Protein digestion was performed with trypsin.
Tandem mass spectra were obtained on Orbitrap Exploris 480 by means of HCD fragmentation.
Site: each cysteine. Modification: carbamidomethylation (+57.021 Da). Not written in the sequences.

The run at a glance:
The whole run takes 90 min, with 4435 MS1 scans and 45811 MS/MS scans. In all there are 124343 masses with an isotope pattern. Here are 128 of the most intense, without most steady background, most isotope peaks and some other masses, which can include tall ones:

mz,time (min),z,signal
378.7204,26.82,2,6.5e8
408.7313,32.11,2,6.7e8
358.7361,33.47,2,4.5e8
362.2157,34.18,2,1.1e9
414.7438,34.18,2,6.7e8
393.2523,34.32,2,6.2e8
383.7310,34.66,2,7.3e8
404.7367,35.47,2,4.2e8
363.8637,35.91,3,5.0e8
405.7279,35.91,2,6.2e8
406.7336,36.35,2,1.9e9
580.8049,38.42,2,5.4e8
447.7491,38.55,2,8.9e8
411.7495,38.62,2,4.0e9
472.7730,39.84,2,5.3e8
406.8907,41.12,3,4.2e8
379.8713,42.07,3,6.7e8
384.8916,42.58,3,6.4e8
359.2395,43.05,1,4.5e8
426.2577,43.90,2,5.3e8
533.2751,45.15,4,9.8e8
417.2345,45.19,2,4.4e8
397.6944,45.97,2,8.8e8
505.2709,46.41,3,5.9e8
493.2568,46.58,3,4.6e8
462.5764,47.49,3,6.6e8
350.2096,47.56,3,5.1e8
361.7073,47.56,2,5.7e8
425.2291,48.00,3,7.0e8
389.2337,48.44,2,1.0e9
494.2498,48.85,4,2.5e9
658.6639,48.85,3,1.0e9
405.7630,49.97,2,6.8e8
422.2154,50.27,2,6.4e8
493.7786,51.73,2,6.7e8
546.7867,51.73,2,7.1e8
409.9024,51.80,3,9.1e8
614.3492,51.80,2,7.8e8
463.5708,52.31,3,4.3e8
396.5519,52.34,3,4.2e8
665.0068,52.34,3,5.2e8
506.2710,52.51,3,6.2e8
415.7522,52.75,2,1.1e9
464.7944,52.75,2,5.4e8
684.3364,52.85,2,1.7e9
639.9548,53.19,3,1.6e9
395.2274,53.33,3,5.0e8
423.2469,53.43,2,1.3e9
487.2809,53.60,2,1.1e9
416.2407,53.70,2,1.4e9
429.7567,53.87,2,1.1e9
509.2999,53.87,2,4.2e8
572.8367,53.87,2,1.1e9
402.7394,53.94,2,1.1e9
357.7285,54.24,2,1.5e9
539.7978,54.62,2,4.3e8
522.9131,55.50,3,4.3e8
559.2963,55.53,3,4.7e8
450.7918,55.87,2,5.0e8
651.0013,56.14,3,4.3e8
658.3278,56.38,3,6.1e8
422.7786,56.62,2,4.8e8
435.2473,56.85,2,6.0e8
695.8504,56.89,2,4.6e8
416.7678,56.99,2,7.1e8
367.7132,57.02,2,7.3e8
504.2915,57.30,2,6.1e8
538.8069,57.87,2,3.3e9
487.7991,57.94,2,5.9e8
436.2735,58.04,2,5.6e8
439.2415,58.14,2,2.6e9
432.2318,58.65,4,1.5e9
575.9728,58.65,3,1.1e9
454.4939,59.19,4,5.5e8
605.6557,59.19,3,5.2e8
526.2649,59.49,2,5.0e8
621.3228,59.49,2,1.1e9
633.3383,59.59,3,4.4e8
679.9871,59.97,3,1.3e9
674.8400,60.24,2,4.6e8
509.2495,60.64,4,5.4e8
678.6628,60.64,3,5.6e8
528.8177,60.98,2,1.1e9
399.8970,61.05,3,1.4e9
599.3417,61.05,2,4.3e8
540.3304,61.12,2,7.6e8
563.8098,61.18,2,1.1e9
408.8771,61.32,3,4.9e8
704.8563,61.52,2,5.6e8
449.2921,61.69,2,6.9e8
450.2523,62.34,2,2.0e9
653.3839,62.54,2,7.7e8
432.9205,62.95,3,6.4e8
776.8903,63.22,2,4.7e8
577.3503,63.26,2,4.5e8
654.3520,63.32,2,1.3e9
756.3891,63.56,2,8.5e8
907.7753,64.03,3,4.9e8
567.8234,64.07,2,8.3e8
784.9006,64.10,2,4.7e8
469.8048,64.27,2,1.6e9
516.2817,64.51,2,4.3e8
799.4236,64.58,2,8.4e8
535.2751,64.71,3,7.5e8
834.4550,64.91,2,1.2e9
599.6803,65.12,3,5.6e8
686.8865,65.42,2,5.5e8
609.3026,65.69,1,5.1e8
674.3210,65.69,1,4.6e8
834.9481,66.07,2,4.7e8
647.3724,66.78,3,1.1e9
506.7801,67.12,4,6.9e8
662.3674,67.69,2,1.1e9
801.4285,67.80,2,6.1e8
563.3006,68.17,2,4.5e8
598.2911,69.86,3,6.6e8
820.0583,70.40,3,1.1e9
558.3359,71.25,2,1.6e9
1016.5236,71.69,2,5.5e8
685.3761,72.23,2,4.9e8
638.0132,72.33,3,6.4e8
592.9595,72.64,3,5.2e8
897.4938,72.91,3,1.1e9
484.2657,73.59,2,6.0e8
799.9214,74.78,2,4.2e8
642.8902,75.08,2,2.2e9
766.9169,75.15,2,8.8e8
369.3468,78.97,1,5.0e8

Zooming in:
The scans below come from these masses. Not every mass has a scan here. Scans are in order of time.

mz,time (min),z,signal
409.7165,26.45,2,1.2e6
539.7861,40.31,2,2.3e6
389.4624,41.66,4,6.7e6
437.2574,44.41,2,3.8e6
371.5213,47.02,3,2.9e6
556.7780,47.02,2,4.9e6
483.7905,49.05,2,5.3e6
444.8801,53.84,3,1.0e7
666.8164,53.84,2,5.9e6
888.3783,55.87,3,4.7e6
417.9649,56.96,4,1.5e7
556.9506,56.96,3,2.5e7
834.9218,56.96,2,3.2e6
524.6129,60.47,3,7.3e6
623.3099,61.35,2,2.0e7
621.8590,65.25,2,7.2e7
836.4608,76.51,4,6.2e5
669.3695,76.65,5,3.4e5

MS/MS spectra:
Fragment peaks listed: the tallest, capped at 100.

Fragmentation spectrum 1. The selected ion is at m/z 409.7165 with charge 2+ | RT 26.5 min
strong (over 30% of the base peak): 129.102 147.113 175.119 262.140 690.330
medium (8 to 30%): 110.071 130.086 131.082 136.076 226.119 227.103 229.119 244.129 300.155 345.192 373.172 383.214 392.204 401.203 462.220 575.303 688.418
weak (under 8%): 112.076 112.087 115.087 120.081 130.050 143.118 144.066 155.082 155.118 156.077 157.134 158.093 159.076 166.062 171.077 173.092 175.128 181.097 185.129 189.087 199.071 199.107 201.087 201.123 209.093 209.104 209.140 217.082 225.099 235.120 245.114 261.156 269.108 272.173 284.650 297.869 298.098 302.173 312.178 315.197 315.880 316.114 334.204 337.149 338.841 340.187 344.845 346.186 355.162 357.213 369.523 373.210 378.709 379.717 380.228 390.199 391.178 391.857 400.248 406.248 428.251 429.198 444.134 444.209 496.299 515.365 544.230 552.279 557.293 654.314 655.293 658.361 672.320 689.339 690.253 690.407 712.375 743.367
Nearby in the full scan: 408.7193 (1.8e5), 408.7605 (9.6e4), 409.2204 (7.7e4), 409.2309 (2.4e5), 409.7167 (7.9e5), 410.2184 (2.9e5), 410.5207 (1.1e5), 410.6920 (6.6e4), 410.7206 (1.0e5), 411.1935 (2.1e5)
Proposed peptide: KDLAEDK
Probability: 0.99
Matched peaks: 129.102 = y1-H2O, 690.330 = y6, 262.140 = y2, 147.113 = y1, 130.086 = y1-NH3, 575.303 = y5, 462.220 = y4, 401.203 = parent-NH3++, 373.172 = y3-H2O, 226.119 = b2-H2O, 227.103 = b2-NH3, 244.129 = b2, 300.155 = int DLA, 391.178 = y3, 672.320 = b6, 316.114 = int AED, 340.187 = b3-NH3, 557.293 = b5, 429.198 = int DLAE, 245.114 = y2-NH3, 357.213 = b3, 444.209 = y4-H2O, 428.251 = b4, 654.314 = b6-H2O, 655.293 = b6-NH3

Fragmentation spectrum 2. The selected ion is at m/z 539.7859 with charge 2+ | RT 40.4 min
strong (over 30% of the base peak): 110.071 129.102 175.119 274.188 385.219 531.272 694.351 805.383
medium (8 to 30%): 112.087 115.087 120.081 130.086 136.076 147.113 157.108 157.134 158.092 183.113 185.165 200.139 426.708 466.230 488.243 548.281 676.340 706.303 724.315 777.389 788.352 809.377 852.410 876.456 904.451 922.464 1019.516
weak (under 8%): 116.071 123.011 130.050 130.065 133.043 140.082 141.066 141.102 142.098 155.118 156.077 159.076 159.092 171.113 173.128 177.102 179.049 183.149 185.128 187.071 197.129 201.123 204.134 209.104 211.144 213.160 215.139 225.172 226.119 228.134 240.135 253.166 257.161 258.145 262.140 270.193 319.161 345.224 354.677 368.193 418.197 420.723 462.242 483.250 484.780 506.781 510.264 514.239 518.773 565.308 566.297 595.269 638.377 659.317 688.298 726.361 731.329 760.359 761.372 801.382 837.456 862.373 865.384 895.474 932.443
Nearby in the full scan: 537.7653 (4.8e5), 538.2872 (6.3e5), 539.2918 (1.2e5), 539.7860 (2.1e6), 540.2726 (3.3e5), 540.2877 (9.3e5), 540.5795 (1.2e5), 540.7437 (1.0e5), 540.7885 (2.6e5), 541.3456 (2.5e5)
Proposed peptide: RLDYQEVR
Probability: 0.99
Matched peaks: 274.188 = y2, 805.383 = b6, 531.272 = parent-NH3++, 175.119 = y1, 694.351 = y5, 385.219 = b3, 777.389 = a6, 136.076 = imm(Y), 809.377 = y6, 922.464 = y7, 158.092 = y1-NH3, 676.340 = b5, 788.352 = b6-NH3, 112.087 = imm(R-NH3), 548.281 = b4, 876.456 = a7, 157.108 = y1-H2O, 904.451 = b7, 368.193 = b3-NH3, 257.161 = y2-NH3, 659.317 = b5-NH3, 270.193 = b2, 253.166 = b2-NH3

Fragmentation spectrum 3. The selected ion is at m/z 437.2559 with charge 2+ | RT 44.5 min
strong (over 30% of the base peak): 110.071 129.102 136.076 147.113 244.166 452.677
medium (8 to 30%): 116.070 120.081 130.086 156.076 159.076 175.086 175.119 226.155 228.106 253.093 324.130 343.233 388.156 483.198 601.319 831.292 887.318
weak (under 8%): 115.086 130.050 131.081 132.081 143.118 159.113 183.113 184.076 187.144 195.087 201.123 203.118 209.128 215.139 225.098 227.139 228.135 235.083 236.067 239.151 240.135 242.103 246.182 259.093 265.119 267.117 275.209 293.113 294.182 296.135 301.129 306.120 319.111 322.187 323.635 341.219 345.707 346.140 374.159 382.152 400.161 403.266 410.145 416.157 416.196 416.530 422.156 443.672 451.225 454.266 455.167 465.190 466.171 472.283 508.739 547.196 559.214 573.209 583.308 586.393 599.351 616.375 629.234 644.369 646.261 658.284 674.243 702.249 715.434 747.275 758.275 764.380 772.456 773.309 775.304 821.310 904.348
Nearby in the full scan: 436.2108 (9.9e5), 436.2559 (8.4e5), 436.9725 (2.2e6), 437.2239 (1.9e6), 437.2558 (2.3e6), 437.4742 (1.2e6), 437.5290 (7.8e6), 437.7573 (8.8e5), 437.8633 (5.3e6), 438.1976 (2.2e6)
Proposed peptide: TGEVQLVK
Probability: 0.98
Matched peaks: 244.166 = y4++, 129.102 = y1-H2O, 147.113 = y1, 130.086 = y1-NH3, 159.076 = b2, 772.456 = y7, 131.081 = a2, 586.393 = y5, 715.434 = y6, 246.182 = y2, 341.219 = int VQL

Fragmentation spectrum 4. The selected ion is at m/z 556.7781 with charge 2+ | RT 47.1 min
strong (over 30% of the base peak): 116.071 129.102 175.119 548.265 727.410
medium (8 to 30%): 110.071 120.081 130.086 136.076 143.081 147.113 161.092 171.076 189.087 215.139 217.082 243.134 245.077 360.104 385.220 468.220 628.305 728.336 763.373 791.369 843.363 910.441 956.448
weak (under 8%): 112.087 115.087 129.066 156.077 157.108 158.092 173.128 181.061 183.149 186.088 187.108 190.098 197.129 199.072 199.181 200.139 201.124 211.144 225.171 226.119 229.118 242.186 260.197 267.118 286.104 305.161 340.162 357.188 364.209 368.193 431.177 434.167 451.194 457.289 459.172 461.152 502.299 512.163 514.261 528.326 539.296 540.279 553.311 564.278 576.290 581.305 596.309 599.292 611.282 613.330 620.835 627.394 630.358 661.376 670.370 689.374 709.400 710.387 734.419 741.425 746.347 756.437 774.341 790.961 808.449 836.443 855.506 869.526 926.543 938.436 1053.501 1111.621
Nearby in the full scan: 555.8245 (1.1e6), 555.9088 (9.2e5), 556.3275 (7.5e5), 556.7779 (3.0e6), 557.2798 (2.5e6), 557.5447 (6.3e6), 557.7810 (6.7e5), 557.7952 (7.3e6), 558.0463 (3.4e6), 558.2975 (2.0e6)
Proposed peptide: RLDENYFR
Probability: 0.99
Matched peaks: 548.265 = parent-NH3++, 175.119 = y1, 120.081 = imm(F), 136.076 = imm(Y), 628.305 = b5, 728.336 = y5, 956.448 = y7, 791.369 = b6, 385.220 = b3, 763.373 = a6, 468.220 = y3-NH3, 843.363 = y6, 910.441 = a7, 158.092 = y1-NH3, 938.436 = b7, 112.087 = imm(R-NH3), 599.292 = y4, 514.261 = b4, 305.161 = y2-NH3, 157.108 = y1-H2O, 774.341 = b6-NH3, 611.282 = b5-NH3, 368.193 = b3-NH3

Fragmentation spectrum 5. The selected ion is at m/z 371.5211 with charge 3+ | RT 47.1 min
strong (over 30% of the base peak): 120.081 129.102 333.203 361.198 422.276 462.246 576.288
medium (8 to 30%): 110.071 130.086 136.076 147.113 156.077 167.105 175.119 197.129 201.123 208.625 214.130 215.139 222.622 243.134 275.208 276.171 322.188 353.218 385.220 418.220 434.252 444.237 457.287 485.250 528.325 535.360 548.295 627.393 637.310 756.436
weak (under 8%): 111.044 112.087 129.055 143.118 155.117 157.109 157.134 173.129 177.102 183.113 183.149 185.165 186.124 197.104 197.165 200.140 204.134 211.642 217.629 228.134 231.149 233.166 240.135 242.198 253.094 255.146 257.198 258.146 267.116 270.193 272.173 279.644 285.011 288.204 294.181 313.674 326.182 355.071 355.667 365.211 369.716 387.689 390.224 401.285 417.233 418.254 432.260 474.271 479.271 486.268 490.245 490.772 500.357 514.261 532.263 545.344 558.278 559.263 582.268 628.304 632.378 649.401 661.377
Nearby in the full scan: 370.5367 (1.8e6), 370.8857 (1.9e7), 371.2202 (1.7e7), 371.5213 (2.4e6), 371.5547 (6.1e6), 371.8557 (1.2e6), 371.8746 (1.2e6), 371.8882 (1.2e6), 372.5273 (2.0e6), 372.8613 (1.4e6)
The same neutral mass as scan 4, at another charge and at about the same time. Recurring here: scan 4's b3, b4, b5 and y1.
Proposed peptide: RLDENYFR
Probability: 0.98
Matched peaks: 120.081 = imm(F), 175.119 = y1, 136.076 = imm(Y), 385.220 = b3, 322.188 = y2, 485.250 = y3, 270.193 = b2, 582.268 = y4-NH3, 355.667 = y5-H2O++, 514.261 = b4, 486.268 = a4, 157.109 = y1-H2O, 242.198 = a2, 112.087 = imm(R-NH3), 628.304 = b5
Likely also present: RGFTNIFKK/3 at m/z 370.89, with 147.113 = y1, 214.130 = b2, 275.208 = y2, 361.198 = b3, 422.276 = y3, 462.246 = b4, 535.360 = y4, 576.288 = b5, 649.401 = y5

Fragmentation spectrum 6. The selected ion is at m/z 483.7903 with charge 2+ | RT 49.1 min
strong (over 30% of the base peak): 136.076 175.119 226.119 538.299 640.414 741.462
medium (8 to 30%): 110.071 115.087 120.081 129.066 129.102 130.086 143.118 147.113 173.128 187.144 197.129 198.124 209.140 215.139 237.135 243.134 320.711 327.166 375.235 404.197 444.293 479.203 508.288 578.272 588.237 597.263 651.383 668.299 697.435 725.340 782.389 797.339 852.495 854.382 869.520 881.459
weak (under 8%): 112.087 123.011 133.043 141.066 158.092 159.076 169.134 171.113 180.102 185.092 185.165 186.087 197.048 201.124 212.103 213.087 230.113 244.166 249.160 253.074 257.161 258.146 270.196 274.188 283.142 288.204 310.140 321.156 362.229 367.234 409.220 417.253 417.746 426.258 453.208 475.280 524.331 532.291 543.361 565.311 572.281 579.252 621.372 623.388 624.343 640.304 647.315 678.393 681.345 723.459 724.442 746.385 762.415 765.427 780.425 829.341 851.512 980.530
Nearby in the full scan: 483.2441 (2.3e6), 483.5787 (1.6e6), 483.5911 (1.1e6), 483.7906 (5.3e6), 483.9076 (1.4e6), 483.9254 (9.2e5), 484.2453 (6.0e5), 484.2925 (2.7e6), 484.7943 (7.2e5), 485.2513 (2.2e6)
Proposed peptide: PQTPVGIVR
Probability: 0.99
Matched peaks: 640.414 = y6, 741.462 = y7, 226.119 = b2, 175.119 = y1, 869.520 = y8, 327.166 = b3, 198.124 = a2, 852.495 = y8-NH3, 444.293 = y4, 320.711 = y6++, 158.092 = y1-NH3, 543.361 = y5, 851.512 = y8-H2O, 623.388 = y6-NH3, 475.280 = parent-NH3++, 724.442 = y7-NH3, 362.229 = y7-H2O++, 310.140 = b3-NH3, 426.258 = y8-H2O++, 112.087 = imm(R-NH3), 274.188 = y2, 257.161 = y2-NH3, 367.234 = int PVGI

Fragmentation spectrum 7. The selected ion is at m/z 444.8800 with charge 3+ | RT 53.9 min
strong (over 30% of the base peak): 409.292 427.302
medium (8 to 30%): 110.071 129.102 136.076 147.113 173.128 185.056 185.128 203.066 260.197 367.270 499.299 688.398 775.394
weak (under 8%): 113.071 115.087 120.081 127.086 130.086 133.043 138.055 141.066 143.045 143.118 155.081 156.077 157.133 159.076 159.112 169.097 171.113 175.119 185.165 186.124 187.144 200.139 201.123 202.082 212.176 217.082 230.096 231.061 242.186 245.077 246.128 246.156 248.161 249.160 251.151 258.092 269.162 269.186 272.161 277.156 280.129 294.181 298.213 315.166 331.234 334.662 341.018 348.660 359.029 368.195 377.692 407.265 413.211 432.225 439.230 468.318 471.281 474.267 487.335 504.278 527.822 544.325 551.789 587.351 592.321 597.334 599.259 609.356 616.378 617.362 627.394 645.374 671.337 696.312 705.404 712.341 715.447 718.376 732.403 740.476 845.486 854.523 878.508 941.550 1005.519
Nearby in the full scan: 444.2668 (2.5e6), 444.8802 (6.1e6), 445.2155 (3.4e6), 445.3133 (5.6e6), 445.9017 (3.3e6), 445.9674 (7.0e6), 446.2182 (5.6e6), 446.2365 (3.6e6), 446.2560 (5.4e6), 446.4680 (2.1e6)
Proposed peptide: DDPCLSTHIFK
Probability: 0.90
Matched peaks: 129.102 = y1-H2O, 147.113 = y1, 110.071 = imm(H), 203.066 = a2, 120.081 = imm(F), 130.086 = y1-NH3, 294.181 = y2, 368.195 = y9+++, 231.061 = b2, 732.403 = y6, 845.486 = y7, 1005.519 = y8, 277.156 = y2-NH3, 551.789 = y9++, 645.374 = y5, 133.043 = imm(C(cam)), 407.265 = y3, 544.325 = y4

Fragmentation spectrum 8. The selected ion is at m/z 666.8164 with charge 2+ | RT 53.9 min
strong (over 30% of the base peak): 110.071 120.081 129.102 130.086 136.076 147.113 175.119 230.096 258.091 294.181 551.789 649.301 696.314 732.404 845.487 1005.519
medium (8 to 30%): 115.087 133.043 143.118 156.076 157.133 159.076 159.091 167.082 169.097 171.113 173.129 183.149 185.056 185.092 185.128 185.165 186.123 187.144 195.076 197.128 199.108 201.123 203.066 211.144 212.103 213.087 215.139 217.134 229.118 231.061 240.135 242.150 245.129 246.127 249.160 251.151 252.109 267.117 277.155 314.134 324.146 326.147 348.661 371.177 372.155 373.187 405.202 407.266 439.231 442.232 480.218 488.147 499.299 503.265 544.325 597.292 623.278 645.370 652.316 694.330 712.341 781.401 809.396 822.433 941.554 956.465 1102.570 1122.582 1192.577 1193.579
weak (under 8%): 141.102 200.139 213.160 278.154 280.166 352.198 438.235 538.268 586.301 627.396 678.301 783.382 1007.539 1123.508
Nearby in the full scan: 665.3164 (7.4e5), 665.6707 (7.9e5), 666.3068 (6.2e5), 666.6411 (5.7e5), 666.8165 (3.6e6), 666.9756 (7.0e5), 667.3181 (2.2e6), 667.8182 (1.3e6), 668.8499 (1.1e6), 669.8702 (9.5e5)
The same neutral mass as scan 7, in a different charge state and at about the same time. The peaks in common include that scan's y2, y3, y4, y5, y6, y7, y8 and y9++.
Proposed peptide: DDPCLSTHIFK
Probability: 0.99
Matched peaks: 551.789 = y9++, 129.102 = y1-H2O, 110.071 = imm(H), 147.113 = y1, 845.487 = y7, 732.404 = y6, 1005.519 = y8, 294.181 = y2, 120.081 = imm(F), 130.086 = y1-NH3, 696.314 = int PCLSTH, 1102.570 = y9, 439.231 = int LSTH, 203.066 = a2, 326.147 = int STH, 231.061 = b2, 277.155 = y2-NH3, 645.370 = y5, 544.325 = y4, 133.043 = imm(C(cam)), 407.266 = y3, 503.265 = y8++, 371.177 = int PCL, 488.147 = b4, 352.198 = int THI

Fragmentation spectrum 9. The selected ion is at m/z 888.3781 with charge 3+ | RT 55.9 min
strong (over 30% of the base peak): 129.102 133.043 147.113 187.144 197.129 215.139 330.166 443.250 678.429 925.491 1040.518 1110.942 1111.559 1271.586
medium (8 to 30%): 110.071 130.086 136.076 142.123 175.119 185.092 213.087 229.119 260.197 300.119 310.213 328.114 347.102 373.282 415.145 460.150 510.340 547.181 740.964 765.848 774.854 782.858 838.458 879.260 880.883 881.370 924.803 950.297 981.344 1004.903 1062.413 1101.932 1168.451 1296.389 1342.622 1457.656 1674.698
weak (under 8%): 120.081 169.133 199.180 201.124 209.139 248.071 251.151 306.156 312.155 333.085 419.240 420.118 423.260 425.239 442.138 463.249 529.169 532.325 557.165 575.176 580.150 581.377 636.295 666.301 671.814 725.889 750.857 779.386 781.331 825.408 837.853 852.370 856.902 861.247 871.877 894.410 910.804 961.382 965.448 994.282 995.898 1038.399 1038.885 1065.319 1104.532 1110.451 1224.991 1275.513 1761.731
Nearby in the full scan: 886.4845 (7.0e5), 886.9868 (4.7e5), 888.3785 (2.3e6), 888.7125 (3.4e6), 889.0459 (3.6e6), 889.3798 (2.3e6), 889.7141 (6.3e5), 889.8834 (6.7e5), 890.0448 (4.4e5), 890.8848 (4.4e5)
Proposed peptide: ITIDPDSCSGCDACADSCPAHLLK
Probability: 0.99
Matched peaks: 215.139 = b2, 187.144 = y3++, 1110.942 = y20++, 678.429 = y6, 925.491 = y8, 330.166 = int TID, 1040.518 = y9, 197.129 = b2-H2O, 1271.586 = y11, 129.102 = y1-H2O, 443.250 = b4, 1111.559 = y10, 147.113 = y1, 133.043 = imm(C(cam)), 310.213 = b3-H2O, 1342.622 = y12, 1004.903 = y18++, 510.340 = y4, 260.197 = y2, 110.071 = imm(H), 213.087 = int DP, 838.458 = y7, 373.282 = y3, 1168.451 = y21++, 300.119 = int PDS, 130.086 = y1-NH3, 1457.656 = y13, 1101.932 = y20-H2O++, 881.370 = y16++, 229.119 = int ID, 460.150 = int PDSC, 328.114 = int DPD, 185.092 = int DP-CO, 1674.698 = y15, 347.102 = int CDA, 415.145 = int DPDS, 547.181 = int PDSCS, 1062.413 = y19++, 532.325 = int PAHLL, 419.240 = int PAHL, 248.071 = int SC, 581.377 = y5, 420.118 = int SGCD, 1761.731 = y16, 201.124 = int ID-CO, 837.853 = y15++, 306.156 = int PAH, 961.382 = y17++, 251.151 = int HL, 425.239 = b4-H2O, 636.295 = y11++, 995.898 = y18-H2O++, 1224.991 = y22++, 463.249 = y8++, 671.814 = y12++, 312.155 = int TID-H2O, 1275.513 = y23++, 333.085 = int GCD

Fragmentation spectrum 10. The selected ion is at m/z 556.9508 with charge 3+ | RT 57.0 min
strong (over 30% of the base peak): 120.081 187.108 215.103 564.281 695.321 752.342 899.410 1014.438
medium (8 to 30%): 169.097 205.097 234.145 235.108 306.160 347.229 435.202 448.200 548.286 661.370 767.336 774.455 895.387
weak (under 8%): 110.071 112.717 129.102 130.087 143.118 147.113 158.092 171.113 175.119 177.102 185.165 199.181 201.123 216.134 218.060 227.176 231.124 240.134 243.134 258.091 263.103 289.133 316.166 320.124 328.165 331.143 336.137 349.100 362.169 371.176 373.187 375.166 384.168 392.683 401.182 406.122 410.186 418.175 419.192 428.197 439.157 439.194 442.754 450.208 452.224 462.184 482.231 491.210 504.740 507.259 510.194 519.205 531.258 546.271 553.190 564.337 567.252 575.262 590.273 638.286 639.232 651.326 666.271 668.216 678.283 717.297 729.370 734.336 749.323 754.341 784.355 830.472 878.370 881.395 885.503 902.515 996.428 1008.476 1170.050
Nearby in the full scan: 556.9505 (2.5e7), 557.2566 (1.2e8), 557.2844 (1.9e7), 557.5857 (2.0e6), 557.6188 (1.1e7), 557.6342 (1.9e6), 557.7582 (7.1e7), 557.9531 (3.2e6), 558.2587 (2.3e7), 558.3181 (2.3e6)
Proposed peptide: KHGEDAEQLILEMR
Probability: 0.99
Matched peaks: 548.286 = y4, 661.370 = y5, 774.455 = y6, 306.160 = y2, 895.387 = b8, 448.200 = b8++, 767.336 = b7, 435.202 = y3, 175.119 = y1, 638.286 = b6, 1008.476 = b9, 504.740 = b9++, 418.175 = y3-NH3, 375.166 = b7-H2O++, 439.194 = b8-H2O++, 749.323 = b7-H2O, 902.515 = y7, 289.133 = y2-NH3, 384.168 = b7++, 567.252 = b5, 110.071 = imm(H), 878.370 = b8-NH3, 452.224 = b4, 442.754 = y7-H2O++, 158.092 = y1-NH3, 531.258 = y4-NH3
Likely also present: VDFGMGCLSK/2 at m/z 557.26, with 147.113 = y1, 215.103 = b2, 234.145 = y2, 347.229 = y3, 362.169 = b3, 419.192 = b4, 507.259 = y4, 564.281 = y5, 695.321 = y6, 752.342 = y7, 899.410 = y8, 1014.438 = y9

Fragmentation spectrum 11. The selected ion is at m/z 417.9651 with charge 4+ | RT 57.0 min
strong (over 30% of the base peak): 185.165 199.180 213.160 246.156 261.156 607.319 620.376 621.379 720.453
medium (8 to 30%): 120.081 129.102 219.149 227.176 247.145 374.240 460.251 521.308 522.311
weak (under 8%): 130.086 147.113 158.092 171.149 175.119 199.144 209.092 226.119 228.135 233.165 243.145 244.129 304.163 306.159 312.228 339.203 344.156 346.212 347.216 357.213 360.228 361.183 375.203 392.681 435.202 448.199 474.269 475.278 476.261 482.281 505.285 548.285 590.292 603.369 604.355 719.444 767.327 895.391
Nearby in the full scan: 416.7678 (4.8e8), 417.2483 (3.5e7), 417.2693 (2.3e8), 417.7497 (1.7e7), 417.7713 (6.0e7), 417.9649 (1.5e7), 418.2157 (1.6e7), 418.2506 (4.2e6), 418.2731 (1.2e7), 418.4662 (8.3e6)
The same neutral mass as scan 10, at another charge and at about the same time. Shared peaks include scan 10's b7, b8, b8++, y1, y2, y3 and y4.
Proposed peptide: KHGEDAEQLILEMR
Probability: 0.90
Matched peaks: 548.285 = y4, 175.119 = y1, 306.159 = y2, 448.199 = b8++, 158.092 = y1-NH3, 435.202 = y3, 895.391 = b8, 767.327 = b7

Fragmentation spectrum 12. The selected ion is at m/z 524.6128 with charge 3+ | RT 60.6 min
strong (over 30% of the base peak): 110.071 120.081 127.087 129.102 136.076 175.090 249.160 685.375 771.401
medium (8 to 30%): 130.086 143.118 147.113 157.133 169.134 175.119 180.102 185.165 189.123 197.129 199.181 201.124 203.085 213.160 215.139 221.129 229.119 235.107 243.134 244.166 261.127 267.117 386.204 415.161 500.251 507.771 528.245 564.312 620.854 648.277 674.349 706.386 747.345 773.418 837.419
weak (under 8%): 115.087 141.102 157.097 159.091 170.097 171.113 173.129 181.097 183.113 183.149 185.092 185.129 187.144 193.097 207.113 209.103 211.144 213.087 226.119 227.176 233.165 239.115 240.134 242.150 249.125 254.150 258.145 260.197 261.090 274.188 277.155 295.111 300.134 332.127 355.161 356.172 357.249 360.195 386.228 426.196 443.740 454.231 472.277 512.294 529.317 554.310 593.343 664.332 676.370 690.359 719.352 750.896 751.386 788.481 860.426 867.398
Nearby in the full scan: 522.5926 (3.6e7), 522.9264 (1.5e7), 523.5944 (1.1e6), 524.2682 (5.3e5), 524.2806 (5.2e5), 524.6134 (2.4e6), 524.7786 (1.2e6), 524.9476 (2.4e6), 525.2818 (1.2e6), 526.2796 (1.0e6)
Proposed peptide: AMEILQDLEPTRR
Probability: 0.99
Matched peaks: 685.375 = y11++, 175.090 = a2, 175.119 = y1, 564.312 = y9++, 620.854 = y10++, 203.085 = b2, 507.771 = y8++, 676.370 = y11-H2O++, 386.228 = y6++, 512.294 = y4-NH3, 529.317 = y4, 690.359 = b12-H2O++, 750.896 = y12++, 443.740 = y7++, 332.127 = b3

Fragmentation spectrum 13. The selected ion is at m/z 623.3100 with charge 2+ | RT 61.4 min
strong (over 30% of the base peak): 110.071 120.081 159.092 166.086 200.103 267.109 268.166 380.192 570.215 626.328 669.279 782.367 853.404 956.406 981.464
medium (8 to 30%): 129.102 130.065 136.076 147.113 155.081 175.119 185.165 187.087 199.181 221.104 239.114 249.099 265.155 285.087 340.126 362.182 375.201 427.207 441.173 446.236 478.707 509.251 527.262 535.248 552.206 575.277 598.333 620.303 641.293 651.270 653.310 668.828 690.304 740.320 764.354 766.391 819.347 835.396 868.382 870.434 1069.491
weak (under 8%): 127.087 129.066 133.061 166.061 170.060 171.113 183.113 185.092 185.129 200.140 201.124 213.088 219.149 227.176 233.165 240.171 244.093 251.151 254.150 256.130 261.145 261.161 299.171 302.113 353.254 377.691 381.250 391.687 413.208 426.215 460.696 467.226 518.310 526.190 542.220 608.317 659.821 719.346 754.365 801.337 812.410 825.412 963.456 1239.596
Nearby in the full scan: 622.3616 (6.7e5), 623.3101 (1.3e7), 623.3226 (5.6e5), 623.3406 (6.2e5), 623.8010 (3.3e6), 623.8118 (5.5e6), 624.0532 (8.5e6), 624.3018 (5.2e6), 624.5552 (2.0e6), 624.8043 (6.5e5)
Proposed peptide: SDHTEVIAQVF
Probability: 0.99
Matched peaks: 669.279 = b6, 782.367 = b7, 853.404 = b8, 120.081 = imm(F), 570.215 = b5, 166.086 = y1, 110.071 = imm(H), 981.464 = b9, 265.155 = y2, 651.270 = b6-H2O, 427.207 = b8++, 764.354 = b7-H2O, 441.173 = b4, 552.206 = b5-H2O, 340.126 = b3, 641.293 = a6, 835.396 = b8-H2O, 375.201 = y3-H2O, 963.456 = b9-H2O, 825.412 = a8, 299.171 = int AQV, 391.687 = b7++, 467.226 = int HTEV, 542.220 = a5

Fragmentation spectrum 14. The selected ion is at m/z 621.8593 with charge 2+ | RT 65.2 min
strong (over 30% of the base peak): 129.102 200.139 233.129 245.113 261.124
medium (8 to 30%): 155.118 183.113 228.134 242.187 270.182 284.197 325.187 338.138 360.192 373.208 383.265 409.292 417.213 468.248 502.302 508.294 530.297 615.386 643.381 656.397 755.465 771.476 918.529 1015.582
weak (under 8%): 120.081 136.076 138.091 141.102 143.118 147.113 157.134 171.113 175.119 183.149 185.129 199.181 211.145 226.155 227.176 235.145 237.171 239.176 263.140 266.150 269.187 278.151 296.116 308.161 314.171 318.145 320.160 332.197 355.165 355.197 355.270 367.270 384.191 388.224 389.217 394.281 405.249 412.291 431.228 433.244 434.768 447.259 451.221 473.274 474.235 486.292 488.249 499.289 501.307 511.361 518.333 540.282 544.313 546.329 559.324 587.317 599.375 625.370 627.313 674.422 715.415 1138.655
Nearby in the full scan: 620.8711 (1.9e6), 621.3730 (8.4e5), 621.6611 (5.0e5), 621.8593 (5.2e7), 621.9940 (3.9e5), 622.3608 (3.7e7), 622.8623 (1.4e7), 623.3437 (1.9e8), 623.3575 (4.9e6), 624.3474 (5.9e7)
Proposed peptide: NLPYVGILKPE
Probability: 0.99
Matched peaks: 200.139 = a2, 245.113 = y2, 530.297 = int PYVGI, 656.397 = y6, 755.465 = y7, 417.213 = int PYVG, 360.192 = int PYV, 643.381 = int PYVGIL, 1015.582 = y9, 373.208 = y3, 228.134 = b2, 508.294 = y9++, 383.265 = int VGIL, 270.182 = int VGI, 918.529 = y8, 284.197 = int GIL, 325.187 = b3, 486.292 = y4, 355.270 = int ILK, 136.076 = imm(Y), 433.244 = int YVGI, 412.291 = int GILK, 599.375 = y5, 320.160 = int YVG, 308.161 = b3-NH3, 587.317 = b5, 488.249 = b4, 559.324 = a5, 355.197 = y3-H2O, 627.313 = b6-NH3, 499.289 = y9-H2O++, 473.274 = int LPYV

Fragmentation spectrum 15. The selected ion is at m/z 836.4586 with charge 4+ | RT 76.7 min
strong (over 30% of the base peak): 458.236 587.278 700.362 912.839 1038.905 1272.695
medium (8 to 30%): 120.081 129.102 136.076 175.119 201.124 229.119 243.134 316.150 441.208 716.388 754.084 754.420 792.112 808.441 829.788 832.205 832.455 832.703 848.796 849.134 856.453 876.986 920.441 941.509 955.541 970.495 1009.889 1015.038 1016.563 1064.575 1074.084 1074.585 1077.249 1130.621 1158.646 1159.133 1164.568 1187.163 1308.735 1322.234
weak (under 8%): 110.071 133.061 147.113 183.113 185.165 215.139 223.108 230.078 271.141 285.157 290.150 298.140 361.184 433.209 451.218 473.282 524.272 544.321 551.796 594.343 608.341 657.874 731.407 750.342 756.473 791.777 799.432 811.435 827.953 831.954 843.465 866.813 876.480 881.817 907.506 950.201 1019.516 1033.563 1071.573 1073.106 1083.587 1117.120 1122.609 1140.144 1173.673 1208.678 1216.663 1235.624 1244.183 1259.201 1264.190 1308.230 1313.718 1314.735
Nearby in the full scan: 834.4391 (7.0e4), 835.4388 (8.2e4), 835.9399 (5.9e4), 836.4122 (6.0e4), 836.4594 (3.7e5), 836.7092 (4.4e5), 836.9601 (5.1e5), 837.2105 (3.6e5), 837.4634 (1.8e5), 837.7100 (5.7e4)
Proposed peptide: LDSYKPLREIVFESLREAIINGVLEPGER
Probability: 0.99
Matched peaks: 458.236 = y4, 700.362 = y6, 912.839 = y24+++, 1272.695 = b22++, 587.278 = y5, 1038.905 = y27+++, 1130.621 = b19++, 1077.249 = y28+++, 849.134 = b22+++ isotope, 856.453 = y8, 229.119 = b2, 1015.038 = y18++, 955.541 = y25+++, 832.703 = parent-NH3++++ 2nd isotope, 1074.585 = b18++ isotope, 970.495 = y9, 754.420 = b19+++ isotope, 136.076 = imm(Y), 120.081 = imm(F), 175.119 = y1, 1187.163 = b20++, 201.124 = a2, 1322.234 = b23++, 832.455 = parent-NH3++++ isotope, 941.509 = y17++, 1064.575 = y19++, 316.150 = b3, 848.796 = b22+++, 832.205 = parent-NH3++++, 243.134 = int EI, 1074.084 = b18++, 754.084 = b19+++, 829.788 = b21+++, 441.208 = y4-NH3, 716.388 = b18+++, 1009.889 = y26+++, 792.112 = b20+++ isotope, 876.986 = y16++, 657.874 = b11++, 1314.735 = b11, 298.140 = b3-H2O, 215.139 = int EI-CO, 1313.718 = b23-NH3++, 799.432 = y7, 608.341 = b10++, 271.141 = int NGV, 551.796 = b9++, 881.817 = b23+++, 831.954 = parent-H2O++++, 791.777 = b20+++, 361.184 = y3, 1244.183 = b21++, 1264.190 = b22-NH3++, 1083.587 = y10, 285.157 = int ING, 731.407 = b12++

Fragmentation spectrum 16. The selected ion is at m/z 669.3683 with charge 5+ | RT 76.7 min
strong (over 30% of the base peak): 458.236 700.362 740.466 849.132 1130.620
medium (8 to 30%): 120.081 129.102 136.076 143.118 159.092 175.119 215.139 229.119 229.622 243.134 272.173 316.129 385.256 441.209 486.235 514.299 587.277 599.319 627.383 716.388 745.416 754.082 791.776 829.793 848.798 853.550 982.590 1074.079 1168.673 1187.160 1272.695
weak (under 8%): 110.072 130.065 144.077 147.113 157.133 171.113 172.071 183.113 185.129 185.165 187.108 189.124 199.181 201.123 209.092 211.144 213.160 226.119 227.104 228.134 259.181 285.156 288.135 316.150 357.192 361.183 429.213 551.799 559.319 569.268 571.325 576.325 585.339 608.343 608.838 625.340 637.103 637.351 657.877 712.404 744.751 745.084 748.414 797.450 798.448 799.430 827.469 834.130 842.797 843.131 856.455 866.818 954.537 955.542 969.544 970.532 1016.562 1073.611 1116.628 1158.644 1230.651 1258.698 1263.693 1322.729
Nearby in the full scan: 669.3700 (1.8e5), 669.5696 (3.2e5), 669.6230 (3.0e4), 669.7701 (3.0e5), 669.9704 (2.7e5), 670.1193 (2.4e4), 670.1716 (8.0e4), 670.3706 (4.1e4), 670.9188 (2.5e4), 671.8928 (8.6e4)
Same neutral mass as scan 15, in a different charge state and at about the same time. Recurring here: that scan's y1, y3, y4, y5, y6, y7, y8 and y25+++.
Proposed peptide: LDSYKPLREIVFESLREAIINGVLEPGER
Probability: 0.99
Matched peaks: 458.236 = y4, 700.362 = y6, 849.132 = b22+++ isotope, 1130.620 = b19++, 754.082 = b19+++, 587.277 = y5, 1272.695 = b22++, 716.388 = b18+++, 229.622 = y4++, 848.798 = b22+++, 1074.079 = b18++, 136.076 = imm(Y), 829.793 = b21+++, 791.776 = b20+++, 243.134 = int EI, 120.081 = imm(F), 215.139 = int EI-CO, 175.119 = y1, 1187.160 = b20++, 441.209 = y4-NH3, 229.119 = b2, 201.123 = a2, 361.183 = y3, 172.071 = int NG, 843.131 = y22+++ isotope, 228.134 = int IN, 856.455 = y8, 185.165 = int IV-CO, 285.156 = int ING, 569.268 = y5-H2O, 657.877 = b11++, 955.542 = y25+++, 799.430 = y7, 551.799 = b9++, 157.133 = int AI-CO, 316.150 = b3, 185.129 = int AI, 842.797 = y22+++, 144.077 = int NG-CO, 608.343 = b10++, 213.160 = int IV, 1263.693 = y22++, 227.104 = int EP, 209.092 = int EP-H2O, 211.144 = int PL
Likely also present: AVWEILLEIPR/2 at m/z 669.89, with 171.113 = b2, 272.173 = y2, 357.192 = b3, 385.256 = y3, 486.235 = b4, 514.299 = y4, 599.319 = b5, 627.383 = y5, 712.404 = b6, 740.466 = y6, 853.550 = y7, 982.590 = y8, 1168.673 = y9

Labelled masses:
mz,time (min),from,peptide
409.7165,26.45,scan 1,KDLAEDK
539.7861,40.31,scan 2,RLDYQEVR
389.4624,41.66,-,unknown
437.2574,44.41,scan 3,TGEVQLVK
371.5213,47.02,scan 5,RLDENYFR
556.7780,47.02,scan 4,RLDENYFR
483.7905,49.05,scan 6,PQTPVGIVR
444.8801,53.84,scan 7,DDPCLSTHIFK
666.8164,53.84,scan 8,DDPCLSTHIFK
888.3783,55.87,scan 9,ITIDPDSCSGCDACADSCPAHLLK
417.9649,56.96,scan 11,KHGEDAEQLILEMR
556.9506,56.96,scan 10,KHGEDAEQLILEMR
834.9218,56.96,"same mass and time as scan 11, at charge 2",KHGEDAEQLILEMR
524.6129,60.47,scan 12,AMEILQDLEPTRR
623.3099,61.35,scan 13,SDHTEVIAQVF
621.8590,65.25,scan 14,NLPYVGILKPE
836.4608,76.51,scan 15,LDSYKPLREIVFESLREAIINGVLEPGER
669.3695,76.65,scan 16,LDSYKPLREIVFESLREAIINGVLEPGER